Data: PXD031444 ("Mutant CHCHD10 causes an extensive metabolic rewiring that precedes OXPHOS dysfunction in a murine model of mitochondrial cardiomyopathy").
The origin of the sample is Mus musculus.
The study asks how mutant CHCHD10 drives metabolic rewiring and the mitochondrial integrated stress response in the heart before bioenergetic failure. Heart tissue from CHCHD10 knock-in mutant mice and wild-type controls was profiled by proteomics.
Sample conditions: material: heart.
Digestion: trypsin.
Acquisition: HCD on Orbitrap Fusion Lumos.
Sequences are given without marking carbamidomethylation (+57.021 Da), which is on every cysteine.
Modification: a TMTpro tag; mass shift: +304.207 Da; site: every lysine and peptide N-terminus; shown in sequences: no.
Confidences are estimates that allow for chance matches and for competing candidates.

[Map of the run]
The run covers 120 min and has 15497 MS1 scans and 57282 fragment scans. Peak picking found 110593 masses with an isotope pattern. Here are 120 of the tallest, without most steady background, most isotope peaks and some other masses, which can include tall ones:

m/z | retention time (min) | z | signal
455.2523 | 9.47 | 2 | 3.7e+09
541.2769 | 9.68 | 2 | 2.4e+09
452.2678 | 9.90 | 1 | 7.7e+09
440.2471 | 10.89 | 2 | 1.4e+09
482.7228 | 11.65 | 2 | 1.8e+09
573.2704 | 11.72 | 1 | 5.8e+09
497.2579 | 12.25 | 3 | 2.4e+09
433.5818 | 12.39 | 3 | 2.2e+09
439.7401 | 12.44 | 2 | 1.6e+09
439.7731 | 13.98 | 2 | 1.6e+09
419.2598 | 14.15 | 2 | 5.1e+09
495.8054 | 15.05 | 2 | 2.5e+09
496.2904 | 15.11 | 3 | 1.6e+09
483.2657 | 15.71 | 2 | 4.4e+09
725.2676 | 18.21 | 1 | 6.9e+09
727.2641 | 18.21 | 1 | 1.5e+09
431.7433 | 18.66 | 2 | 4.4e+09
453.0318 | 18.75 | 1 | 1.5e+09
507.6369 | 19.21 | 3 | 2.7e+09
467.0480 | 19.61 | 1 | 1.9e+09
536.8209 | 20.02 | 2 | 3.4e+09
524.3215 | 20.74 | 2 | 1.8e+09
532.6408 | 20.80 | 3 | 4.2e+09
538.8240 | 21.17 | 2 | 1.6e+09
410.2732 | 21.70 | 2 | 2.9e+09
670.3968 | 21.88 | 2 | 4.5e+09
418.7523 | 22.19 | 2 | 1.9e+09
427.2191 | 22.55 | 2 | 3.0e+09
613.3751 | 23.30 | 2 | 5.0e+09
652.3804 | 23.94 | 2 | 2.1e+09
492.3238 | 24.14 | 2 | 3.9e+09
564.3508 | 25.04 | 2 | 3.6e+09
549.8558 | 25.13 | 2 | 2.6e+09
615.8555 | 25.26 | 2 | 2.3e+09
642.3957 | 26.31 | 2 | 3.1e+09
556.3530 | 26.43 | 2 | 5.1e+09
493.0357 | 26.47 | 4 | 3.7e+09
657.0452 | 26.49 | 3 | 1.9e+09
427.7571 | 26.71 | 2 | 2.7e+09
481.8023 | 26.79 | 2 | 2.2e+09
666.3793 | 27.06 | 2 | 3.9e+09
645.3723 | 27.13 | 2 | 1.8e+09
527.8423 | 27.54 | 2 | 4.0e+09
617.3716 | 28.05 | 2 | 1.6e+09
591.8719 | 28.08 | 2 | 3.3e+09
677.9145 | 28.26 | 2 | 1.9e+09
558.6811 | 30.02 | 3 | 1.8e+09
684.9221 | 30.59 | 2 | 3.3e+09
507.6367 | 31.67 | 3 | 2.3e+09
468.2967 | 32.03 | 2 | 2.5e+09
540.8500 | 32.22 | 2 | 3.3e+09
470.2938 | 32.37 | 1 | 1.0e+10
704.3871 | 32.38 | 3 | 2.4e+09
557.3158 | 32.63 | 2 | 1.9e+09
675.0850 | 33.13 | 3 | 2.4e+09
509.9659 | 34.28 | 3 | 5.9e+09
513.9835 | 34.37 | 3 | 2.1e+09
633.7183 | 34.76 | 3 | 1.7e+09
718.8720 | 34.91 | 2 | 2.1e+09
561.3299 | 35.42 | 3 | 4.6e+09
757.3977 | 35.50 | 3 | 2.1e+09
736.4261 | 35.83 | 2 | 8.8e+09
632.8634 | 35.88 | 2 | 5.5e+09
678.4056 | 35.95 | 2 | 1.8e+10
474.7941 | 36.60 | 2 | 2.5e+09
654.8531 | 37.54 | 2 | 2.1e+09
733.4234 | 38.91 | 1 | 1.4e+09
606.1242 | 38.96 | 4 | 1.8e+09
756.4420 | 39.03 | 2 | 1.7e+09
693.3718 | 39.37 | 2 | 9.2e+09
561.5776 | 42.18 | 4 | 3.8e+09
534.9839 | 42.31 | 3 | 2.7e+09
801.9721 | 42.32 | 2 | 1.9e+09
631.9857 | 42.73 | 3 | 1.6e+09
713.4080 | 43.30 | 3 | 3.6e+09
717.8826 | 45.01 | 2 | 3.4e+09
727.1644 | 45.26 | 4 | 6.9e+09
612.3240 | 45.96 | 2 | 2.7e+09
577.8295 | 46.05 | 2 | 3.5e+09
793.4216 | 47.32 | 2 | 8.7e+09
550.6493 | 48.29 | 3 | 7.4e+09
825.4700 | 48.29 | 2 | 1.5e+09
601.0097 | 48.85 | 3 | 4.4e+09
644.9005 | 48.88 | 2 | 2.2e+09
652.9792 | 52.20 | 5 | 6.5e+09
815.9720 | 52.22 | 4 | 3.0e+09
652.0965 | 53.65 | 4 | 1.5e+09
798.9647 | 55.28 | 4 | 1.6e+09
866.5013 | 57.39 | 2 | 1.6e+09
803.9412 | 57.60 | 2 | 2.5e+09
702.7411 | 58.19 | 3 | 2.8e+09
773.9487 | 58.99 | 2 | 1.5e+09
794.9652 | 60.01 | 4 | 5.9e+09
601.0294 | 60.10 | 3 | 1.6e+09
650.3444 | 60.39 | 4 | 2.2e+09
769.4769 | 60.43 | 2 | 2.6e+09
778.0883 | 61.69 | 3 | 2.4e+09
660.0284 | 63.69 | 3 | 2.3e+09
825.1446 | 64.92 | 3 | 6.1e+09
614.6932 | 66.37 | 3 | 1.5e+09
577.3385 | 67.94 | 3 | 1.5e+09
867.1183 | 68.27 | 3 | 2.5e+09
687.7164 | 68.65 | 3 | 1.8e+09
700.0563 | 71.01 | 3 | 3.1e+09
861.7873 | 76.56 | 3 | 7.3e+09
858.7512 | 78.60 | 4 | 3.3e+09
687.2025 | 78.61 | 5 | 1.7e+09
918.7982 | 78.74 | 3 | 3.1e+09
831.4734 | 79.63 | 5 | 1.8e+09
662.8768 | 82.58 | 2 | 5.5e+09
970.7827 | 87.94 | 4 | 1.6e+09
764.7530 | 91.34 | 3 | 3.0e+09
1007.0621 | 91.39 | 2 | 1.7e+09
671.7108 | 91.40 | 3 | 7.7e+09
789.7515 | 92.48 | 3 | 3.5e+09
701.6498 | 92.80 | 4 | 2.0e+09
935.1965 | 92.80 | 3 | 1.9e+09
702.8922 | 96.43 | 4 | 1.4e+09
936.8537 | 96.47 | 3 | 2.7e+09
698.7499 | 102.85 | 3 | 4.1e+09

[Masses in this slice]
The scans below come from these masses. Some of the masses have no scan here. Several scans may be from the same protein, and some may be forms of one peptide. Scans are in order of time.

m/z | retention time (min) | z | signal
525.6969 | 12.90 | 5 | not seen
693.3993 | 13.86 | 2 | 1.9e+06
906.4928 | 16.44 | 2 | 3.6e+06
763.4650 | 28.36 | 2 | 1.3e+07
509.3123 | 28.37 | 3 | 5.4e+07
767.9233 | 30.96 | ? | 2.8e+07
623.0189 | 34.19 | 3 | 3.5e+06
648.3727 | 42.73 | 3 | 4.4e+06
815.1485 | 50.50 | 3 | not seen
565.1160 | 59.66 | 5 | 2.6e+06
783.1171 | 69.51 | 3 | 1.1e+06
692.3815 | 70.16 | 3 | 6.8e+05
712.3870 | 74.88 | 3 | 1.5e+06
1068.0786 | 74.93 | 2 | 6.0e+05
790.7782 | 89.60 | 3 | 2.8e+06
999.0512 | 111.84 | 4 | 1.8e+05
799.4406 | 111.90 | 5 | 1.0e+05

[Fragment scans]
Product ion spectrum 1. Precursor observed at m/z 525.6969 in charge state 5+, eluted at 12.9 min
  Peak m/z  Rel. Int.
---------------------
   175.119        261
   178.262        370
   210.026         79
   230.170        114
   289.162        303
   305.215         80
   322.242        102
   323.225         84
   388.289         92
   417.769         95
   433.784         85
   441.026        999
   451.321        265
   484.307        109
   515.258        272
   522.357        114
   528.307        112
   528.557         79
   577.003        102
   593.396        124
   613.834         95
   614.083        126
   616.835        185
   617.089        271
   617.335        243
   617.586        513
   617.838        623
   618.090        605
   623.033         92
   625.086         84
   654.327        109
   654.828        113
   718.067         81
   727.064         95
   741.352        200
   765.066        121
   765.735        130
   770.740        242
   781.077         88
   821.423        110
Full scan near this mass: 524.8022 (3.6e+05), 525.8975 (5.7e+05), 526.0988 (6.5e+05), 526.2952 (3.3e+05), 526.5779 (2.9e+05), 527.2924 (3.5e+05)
Fragment assignments: 175.119 y1 +R, 289.162 y2 +N, 515.258 y4 +PE, 741.352 y6 +PE, 654.327 y11^2, 433.784 b2^2 +EK, 484.307 b3^2 +T, 305.215 cleaved tag, 654.828 y11^2 isotope
Candidate sequences: {"EKTPPRPQGQRPEPENR": "fairly high, 90%"}
From: E3 ubiquitin-protein ligase RNF185 (Rnf185, Q91YT2)

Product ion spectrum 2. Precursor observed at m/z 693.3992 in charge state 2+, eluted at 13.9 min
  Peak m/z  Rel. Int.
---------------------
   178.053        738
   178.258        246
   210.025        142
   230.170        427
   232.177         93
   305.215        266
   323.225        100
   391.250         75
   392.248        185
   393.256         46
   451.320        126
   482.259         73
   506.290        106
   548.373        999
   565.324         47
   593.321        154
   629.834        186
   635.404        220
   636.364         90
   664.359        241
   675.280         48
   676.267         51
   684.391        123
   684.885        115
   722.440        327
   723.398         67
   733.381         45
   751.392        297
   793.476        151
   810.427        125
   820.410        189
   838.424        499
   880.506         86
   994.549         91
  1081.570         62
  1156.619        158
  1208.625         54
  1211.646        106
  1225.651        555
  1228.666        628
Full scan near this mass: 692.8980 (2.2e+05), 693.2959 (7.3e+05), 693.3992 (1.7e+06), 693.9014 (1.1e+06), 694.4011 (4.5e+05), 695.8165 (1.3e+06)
Fragment assignments: 451.320 y1 +K, 548.373 y2 +P, 635.404 y3 +S, 722.440 y4 +S, 793.476 y5 +A, 880.506 y6 +S, 994.549 y7 +N, 392.248 b1 +S, 506.290 b2 +N, 593.321 b3 +S, 664.359 b4 +A, 751.392 b5 +S, 838.424 b6 +S, 733.381 b5-18, 820.410 b6-18, 565.324 a3, 636.364 a4, 723.398 a5, 810.427 a6, 684.391 precursor-18^2, 684.885 precursor-17^2, 305.215 cleaved tag
Candidate sequences: {"SNSASSPK": "high, 99%"}
From: Nascent polypeptide-associated complex subunit alpha, muscle-specific form (Naca, P70670)

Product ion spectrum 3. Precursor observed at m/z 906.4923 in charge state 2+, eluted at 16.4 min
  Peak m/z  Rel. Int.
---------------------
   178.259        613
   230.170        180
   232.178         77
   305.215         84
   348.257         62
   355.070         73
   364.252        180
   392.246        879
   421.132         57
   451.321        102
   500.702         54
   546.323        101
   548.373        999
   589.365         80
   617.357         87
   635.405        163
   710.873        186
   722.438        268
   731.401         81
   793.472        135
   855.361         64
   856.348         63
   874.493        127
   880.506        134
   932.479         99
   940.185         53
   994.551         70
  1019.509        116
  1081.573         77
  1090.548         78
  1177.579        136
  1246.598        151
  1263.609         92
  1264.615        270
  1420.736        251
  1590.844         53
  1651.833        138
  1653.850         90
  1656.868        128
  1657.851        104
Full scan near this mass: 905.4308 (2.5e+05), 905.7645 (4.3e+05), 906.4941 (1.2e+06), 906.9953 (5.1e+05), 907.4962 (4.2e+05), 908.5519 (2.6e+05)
Relative to scan 2, the neutral mass is about 426.19 Da heavier. The peaks in common include scan 2's b1, y1, y2, y3, y4, y5, y6 and y7. Shifted by that mass: that scan's b2 to 932.479 (b7 here), b3 to 1019.509 (b8 here), b4 to 1090.548 (b9 here), b5 to 1177.579 (b10 here), b6 to 1264.615 (b11 here).
Fragment assignments: 451.321 y1 +K, 548.373 y2 +P, 635.405 y3 +S, 722.438 y4 +S, 793.472 y5 +A, 880.506 y6 +S, 994.551 y7 +N, 1081.573 y8 +S, 1420.736 y12, 710.873 y12^2, 392.246 b1 +S, 546.323 b3 +PG, 617.357 b4 +A, 731.401 b5 +N, 932.479 b7 +SN, 1019.509 b8 +S, 1090.548 b9 +A, 1177.579 b10 +S, 1264.615 b11 +S, 1246.598 b11-18, 364.252 a1, 589.365 a4, 305.215 cleaved tag
Candidate sequences: {"SPGANSNSASSPK": "high, 99%"}
From: Nascent polypeptide-associated complex subunit alpha, muscle-specific form (Naca, P70670)

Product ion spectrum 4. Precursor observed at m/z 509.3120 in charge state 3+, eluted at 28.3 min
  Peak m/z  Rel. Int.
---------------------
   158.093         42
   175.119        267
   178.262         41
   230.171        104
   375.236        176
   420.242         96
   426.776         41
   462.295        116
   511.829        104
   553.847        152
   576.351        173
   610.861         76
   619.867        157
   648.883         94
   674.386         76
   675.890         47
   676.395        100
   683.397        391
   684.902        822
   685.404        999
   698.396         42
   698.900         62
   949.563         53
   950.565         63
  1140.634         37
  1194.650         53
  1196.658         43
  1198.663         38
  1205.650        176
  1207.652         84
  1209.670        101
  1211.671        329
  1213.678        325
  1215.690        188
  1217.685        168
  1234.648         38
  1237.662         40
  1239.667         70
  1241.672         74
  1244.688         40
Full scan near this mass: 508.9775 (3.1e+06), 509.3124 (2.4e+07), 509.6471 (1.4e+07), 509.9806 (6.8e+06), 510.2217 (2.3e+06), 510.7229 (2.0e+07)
Fragment assignments: 175.119 y1 +R, 375.236 y3 +SL, 674.386 y6 +AVE, 553.847 y7^2 +K, 420.242 b1 +D, 426.776 b2^2 +K, 462.295 b3^2 +A, 511.829 b4^2 +V, 576.351 b5^2 +E, 619.867 b6^2 +S, 158.093 y1-17, 610.861 b6-18^2
Candidate sequences: {"DKAVESLR": "high, 99%"}
From: Serine/threonine-protein phosphatase 2A 65 kDa regulatory subunit A alpha isoform (Ppp2r1a, Q76MZ3) (or a close relative)

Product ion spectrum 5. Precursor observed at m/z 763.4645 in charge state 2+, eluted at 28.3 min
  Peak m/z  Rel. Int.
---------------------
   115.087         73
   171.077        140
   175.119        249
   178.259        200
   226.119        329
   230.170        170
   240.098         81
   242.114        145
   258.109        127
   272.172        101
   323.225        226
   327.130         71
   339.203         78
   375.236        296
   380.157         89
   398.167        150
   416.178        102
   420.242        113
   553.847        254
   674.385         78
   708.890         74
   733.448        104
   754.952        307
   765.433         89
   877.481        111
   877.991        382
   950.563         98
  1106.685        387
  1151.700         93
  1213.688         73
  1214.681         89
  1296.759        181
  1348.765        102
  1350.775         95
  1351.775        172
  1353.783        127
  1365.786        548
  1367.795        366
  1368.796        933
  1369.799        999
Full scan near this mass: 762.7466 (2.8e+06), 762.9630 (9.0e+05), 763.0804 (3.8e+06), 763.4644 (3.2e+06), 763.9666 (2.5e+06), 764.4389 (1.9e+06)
The same neutral mass as scan 4, in a different charge state and at about the same time. The peaks in common include scan 4's b1, y1, y3, y6 and y7^2.
Fragment assignments: 175.119 y1 +R, 375.236 y3 +SL, 674.385 y6 +AVE, 1106.685 y7 +K, 553.847 y7^2, 420.242 b1 +D, 1151.700 b5, 754.952 precursor-17^2
Candidate sequences: {"DKAVESLR": "high, 99%"}
From: Serine/threonine-protein phosphatase 2A 65 kDa regulatory subunit A alpha isoform (Ppp2r1a, Q76MZ3) (or a close relative)

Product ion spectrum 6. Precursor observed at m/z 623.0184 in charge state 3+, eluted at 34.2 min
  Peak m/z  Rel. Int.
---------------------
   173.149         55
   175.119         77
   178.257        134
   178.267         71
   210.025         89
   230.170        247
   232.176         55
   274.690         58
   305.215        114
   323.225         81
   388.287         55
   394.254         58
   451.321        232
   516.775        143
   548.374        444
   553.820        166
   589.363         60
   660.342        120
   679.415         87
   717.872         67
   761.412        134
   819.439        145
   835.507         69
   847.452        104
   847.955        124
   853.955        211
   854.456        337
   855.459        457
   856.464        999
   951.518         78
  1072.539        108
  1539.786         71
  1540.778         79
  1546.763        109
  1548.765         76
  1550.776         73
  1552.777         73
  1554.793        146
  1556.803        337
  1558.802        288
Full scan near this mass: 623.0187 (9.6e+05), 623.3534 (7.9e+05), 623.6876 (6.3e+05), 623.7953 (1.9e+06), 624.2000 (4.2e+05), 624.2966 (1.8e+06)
Fragment assignments: 451.321 y1 +K, 548.374 y2 +P, 274.690 y2^2, 679.415 y3 +M, 835.507 y5 +GV, 553.820 y7^2 +RD, 589.363 b4, 761.412 b6 +GD, 516.775 b8^2 +RD, 660.342 b11^2 +GVM, 1072.539 b9-17, 305.215 cleaved tag
Candidate sequences: {"GGGIGDRDGVMPK": "high, 99%"}
From: 5-aminolevulinate synthase, non-specific, mitochondrial (Alas1, Q8VC19)

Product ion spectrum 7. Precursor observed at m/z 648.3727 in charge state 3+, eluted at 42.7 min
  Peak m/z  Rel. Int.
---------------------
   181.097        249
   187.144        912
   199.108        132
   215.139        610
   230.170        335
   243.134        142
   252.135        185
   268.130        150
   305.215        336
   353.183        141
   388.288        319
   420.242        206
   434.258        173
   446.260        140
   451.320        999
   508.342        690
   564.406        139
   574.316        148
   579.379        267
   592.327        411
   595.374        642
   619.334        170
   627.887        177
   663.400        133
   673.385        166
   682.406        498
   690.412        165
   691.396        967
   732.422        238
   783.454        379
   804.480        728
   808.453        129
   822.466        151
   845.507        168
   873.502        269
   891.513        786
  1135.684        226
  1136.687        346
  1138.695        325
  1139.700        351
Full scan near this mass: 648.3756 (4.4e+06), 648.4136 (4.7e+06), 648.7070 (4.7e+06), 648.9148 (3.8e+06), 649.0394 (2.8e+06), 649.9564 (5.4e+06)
Fragment assignments: 451.320 y1 +K, 508.342 y2 +G, 595.374 y3 +S, 682.406 y4 +S, 783.454 y5 +T, 434.258 b1 +E, 592.327 b3 +AS, 691.396 b4 +V, 804.480 b5 +L, 891.513 b6 +S, 574.316 b3-18, 673.385 b4-18, 873.502 b6-18, 663.400 a4, 181.097 internal PT-18, 199.108 internal PT, 305.215 cleaved tag
Candidate sequences: {"EASVLSPTATSSGK": "high, 99%"}
From: Nascent polypeptide-associated complex subunit alpha, muscle-specific form (Naca, P70670)

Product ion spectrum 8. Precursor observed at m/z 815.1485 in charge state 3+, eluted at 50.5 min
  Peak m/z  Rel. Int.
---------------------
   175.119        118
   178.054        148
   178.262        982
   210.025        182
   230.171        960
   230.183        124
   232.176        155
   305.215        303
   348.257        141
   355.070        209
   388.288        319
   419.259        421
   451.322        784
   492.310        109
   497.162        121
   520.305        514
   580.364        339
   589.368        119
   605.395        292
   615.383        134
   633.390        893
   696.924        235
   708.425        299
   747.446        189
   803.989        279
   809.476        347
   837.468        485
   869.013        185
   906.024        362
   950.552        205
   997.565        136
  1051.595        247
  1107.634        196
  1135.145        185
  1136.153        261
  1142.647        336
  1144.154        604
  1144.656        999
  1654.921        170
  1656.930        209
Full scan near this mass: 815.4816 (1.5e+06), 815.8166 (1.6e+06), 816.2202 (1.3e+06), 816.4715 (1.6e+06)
Fragment assignments: 451.322 y1 +K, 580.364 y2 +E, 708.425 y3 +Q, 837.468 y4 +E, 950.552 y5 +I, 1051.595 y6 +T, 906.024 y10^2, 419.259 b1 +N, 520.305 b2 +T, 633.390 b3 +L, 696.924 b7^2, 747.446 b8^2 +T, 803.989 b9^2 +I, 615.383 b3-18, 492.310 a2, 605.395 a3, 809.476 precursor-17^3, 305.215 cleaved tag
Candidate sequences: {"NTLPTKETIEQEK": "high, 99%"}
From: Thymosin beta-10 (Tmsb10, Q6ZWY8)

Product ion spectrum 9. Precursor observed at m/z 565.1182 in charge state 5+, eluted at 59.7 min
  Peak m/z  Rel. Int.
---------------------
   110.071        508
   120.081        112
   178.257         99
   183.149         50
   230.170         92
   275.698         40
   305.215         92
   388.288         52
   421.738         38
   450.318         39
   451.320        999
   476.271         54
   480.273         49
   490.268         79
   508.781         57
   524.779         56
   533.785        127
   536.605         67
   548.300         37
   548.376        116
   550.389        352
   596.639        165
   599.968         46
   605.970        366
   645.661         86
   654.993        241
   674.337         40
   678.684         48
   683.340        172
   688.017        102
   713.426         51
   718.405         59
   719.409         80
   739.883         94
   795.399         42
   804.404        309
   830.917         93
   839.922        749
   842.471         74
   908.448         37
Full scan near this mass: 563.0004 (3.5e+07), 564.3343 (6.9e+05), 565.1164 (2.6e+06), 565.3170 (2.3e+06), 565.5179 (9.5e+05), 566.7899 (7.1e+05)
Fragment assignments: 451.320 y1 +K, 550.389 y2 +V, 275.698 y2^2, 713.426 b4, 842.471 b5 +E, 421.738 b5^2, 490.268 b6^2 +H, 533.785 b7^2 +S, 683.340 b10^2 +PSD, 739.883 b11^2 +L, 804.404 b12^2 +E, 536.605 b12^3, 839.922 b13^2 +A, 908.448 b14^2 +H, 605.970 b14^3, 654.993 b15^3 +F, 688.017 b16^3 +V, 524.779 b7-18^2, 674.337 b10-18^2, 795.399 b12-18^2, 830.917 b13-18^2, 548.376 a3, 110.071 imm H, 120.081 imm F, 305.215 cleaved tag
Candidate sequences: {"AISHEHSPSDLEAHFVPLVK": "high, 99%"}
From: Serine/threonine-protein phosphatase 2A 65 kDa regulatory subunit A alpha isoform (Ppp2r1a, Q76MZ3)

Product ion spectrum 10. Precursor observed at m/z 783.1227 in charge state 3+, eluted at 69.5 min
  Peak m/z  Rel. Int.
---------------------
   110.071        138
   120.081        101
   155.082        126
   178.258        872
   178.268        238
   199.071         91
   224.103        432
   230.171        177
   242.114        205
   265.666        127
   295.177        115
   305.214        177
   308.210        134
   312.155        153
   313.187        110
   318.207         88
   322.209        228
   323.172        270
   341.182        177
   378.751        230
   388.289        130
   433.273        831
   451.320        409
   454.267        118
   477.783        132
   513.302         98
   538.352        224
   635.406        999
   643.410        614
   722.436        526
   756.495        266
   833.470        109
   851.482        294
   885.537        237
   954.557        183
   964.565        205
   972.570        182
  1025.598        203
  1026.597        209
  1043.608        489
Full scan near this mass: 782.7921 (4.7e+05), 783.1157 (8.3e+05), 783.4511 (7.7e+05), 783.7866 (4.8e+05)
Fragment assignments: 451.320 y1 +K, 538.352 y2 +S, 635.406 y3 +P, 318.207 y3^2, 722.436 y4 +S, 851.482 y5 +E, 964.565 y6 +L, 433.273 b1 +Q, 643.410 b3 +PL, 756.495 b4 +L, 885.537 b5 +E, 972.570 b6 +S, 1043.608 b7 +A, 833.470 y5-18, 513.302 b2-17, 954.557 b6-18, 1025.598 b7-18, 155.082 internal PG, 224.103 internal PGS-18, 242.114 internal PGS, 341.182 internal PGSV, 454.267 internal PGSVL, 305.214 cleaved tag, 1026.597 b7-18 isotope
Candidate sequences: {"QPLLESAPGSVLESPSK": "fairly high, 90%"}
From: Nascent polypeptide-associated complex subunit alpha, muscle-specific form (Naca, P70670)

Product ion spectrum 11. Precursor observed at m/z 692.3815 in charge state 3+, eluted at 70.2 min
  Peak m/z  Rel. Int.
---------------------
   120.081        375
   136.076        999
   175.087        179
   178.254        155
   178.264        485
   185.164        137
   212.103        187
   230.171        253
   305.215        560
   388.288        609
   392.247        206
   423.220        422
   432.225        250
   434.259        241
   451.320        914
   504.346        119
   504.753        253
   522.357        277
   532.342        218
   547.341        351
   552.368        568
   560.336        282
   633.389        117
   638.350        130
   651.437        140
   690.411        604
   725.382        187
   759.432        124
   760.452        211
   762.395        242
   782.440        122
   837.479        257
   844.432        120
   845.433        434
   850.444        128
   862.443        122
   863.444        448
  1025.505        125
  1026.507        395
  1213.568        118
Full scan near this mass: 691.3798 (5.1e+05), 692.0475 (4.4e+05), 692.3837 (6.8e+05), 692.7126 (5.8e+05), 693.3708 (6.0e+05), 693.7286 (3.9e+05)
Fragment assignments: 451.320 y1 +K, 522.357 y2 +A, 633.389 y3 +E[Dehydrated], 690.411 y4 +G, 837.479 y5 +F, 392.247 b1 +S, 560.336 b3 +PA, 762.395 b5 +SD, 863.444 b6 +T, 1026.507 b7 +Y, 504.346 y2-18, 845.433 b6-18, 532.342 a3, 120.081 imm F, 136.076 imm Y, 305.215 cleaved tag
Candidate sequences: {"SPASDTYIVFGE[Dehydrated]AK": "fairly high, 90%"}
From: Nascent polypeptide-associated complex subunit alpha, muscle-specific form (Naca, P70670)

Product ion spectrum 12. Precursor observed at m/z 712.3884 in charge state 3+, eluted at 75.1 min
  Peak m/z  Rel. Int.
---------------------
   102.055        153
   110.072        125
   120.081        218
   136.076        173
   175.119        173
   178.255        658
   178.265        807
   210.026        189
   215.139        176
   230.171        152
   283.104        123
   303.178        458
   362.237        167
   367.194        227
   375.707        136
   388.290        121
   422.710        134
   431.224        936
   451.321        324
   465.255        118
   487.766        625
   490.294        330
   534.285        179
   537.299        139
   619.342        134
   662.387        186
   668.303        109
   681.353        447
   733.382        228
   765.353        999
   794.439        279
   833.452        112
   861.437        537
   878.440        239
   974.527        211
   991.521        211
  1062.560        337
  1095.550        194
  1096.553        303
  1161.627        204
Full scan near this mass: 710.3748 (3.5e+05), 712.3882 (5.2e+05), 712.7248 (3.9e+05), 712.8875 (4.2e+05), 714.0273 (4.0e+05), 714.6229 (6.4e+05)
Fragment assignments: 175.119 y1 +R, 303.178 y2 +Q, 668.303 y5 +YSD, 765.353 y6 +P, 878.440 y7 +I, 991.521 y8 +L, 1062.560 y9 +A, 1161.627 y10 +V, 362.237 b1 +G, 490.294 b2 +Q, 619.342 b3 +E, 733.382 b4 +N, 861.437 b5 +Q, 974.527 b6 +L, 102.055 imm E, 136.076 imm Y
Candidate sequences: {"GQENQLVALIPYSDQR": "high, 99%"}
From: Transmembrane protein 106B (Tmem106b, Q80X71)

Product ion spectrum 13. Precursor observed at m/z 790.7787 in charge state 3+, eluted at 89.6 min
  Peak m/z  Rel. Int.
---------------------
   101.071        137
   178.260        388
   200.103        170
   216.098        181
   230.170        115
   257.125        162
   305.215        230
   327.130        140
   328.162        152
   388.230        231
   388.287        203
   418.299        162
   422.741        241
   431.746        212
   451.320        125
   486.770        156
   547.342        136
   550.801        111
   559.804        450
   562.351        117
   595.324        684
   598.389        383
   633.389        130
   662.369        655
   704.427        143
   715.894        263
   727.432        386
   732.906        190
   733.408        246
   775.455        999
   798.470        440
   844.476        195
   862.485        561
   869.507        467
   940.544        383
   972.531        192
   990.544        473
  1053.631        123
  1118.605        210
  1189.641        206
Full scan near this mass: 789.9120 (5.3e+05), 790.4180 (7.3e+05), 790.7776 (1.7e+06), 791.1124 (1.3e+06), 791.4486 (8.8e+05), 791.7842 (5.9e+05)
Fragment assignments: 598.389 y2 +KF, 727.432 y3 +E, 798.470 y4 +A, 869.507 y5 +A, 940.544 y6 +A, 1053.631 y7 +L, 418.299 b1 +I, 547.342 b2 +E, 662.369 b3 +D, 775.455 b4 +L, 862.485 b5 +S, 990.544 b6 +Q, 1118.605 b7 +Q, 1189.641 b8 +A, 844.476 b5-18, 972.531 b6-18, 200.103 internal QA, 216.098 internal SQ, 257.125 internal QQ, 328.162 internal QQA, 562.351 internal EK, 633.389 internal AEK, 704.427 internal AAEK, 101.071 imm Q, 305.215 cleaved tag
Candidate sequences: {"IEDLSQQAQLAAAEKF": "high, 99%"}
From: Nascent polypeptide-associated complex subunit alpha, muscle-specific form (Naca, P70670)

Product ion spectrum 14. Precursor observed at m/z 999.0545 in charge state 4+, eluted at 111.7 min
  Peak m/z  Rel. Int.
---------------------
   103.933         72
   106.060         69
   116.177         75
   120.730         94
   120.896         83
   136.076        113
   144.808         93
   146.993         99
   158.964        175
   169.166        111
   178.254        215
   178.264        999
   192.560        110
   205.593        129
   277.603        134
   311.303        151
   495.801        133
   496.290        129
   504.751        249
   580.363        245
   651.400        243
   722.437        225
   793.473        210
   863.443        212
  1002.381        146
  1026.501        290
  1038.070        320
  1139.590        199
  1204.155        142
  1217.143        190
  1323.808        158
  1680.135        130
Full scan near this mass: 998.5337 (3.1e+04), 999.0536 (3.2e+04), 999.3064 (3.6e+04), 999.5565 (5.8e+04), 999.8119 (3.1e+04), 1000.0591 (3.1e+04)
Fragment assignments: 580.363 y2 +EK, 651.400 y3 +A, 722.437 y4 +A, 793.473 y5 +A, 863.443 b6, 1026.501 b7 +Y, 1139.590 b8 +I, 1038.070 b14^2, 136.076 imm Y
Candidate sequences: {"SPASDTYIVFGEAKIEDLSQQAQLAAAEK": "fairly high, 90%"}
From: Nascent polypeptide-associated complex subunit alpha, muscle-specific form (Naca, P70670)

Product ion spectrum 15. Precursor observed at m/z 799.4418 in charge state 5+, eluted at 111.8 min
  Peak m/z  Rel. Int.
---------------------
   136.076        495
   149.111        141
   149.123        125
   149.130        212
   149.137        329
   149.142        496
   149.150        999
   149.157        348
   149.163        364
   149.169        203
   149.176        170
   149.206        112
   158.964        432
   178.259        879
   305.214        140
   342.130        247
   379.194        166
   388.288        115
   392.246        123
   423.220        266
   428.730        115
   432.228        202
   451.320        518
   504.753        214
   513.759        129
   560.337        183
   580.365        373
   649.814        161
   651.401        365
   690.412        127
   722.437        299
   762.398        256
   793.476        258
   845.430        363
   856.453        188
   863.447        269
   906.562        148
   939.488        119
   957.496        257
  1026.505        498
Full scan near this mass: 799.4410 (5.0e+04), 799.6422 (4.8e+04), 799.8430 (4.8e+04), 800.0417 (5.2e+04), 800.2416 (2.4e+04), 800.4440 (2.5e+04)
The same neutral mass as scan 14, in a different charge state and at about the same time. The peaks in common include that scan's b6, b7, y2, y3, y4 and y5.
Fragment assignments: 451.320 y1 +K, 580.365 y2 +E, 651.401 y3 +A, 722.437 y4 +A, 793.476 y5 +A, 906.562 y6 +L, 392.246 b1 +S, 560.337 b3 +PA, 762.398 b5 +SD, 863.447 b6 +T, 1026.505 b7 +Y, 845.430 b6-18, 690.412 internal GEAK, 136.076 imm Y, 305.214 cleaved tag
Candidate sequences: {"SPASDTYIVFGEAKIEDLSQQAQLAAAEK": "fairly high, 90%"}
From: Nascent polypeptide-associated complex subunit alpha, muscle-specific form (Naca, P70670)

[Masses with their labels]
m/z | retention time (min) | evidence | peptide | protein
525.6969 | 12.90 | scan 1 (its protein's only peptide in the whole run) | EKTPPRPQGQRPEPENR | Rnf185 (rests on one peptide)
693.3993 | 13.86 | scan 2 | SNSASSPK | Naca
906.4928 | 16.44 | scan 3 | SPGANSNSASSPK | Naca
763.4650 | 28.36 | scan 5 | DKAVESLR | Ppp2r1a (or a close relative)
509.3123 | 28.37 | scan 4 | DKAVESLR | Ppp2r1a (or a close relative)
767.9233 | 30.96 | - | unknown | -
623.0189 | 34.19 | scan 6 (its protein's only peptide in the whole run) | GGGIGDRDGVMPK | Alas1 (rests on one peptide)
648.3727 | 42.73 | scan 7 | EASVLSPTATSSGK | Naca
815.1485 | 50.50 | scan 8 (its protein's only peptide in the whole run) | NTLPTKETIEQEK | Tmsb10 (rests on one peptide)
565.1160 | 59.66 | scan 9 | AISHEHSPSDLEAHFVPLVK | Ppp2r1a
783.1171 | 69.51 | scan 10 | QPLLESAPGSVLESPSK | Naca
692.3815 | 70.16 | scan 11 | SPASDTYIVFGE[Dehydrated]AK | Naca
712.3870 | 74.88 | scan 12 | GQENQLVALIPYSDQR | Tmem106b
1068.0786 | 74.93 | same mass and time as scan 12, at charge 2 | GQENQLVALIPYSDQR | Tmem106b
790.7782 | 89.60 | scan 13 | IEDLSQQAQLAAAEKF | Naca
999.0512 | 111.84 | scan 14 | SPASDTYIVFGEAKIEDLSQQAQLAAAEK | Naca
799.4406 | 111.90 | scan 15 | SPASDTYIVFGEAKIEDLSQQAQLAAAEK | Naca

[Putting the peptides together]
- Scans 2, 3, 7, 10, 11, 13, 14 and 15: 7 peptides of Nascent polypeptide-associated complex subunit alpha, muscle-specific form (Naca, P70670). These scans cover residues 1739-1752, 1807-1819, 1923-1939 and 2086-2115 of its 2187 residues.
- Scans 4, 5 and 9: 2 peptides of Serine/threonine-protein phosphatase 2A 65 kDa regulatory subunit A alpha isoform (Ppp2r1a, Q76MZ3). These scans cover residues 106-133 of its 589 residues. 1 of the peptides could also come from a close relative.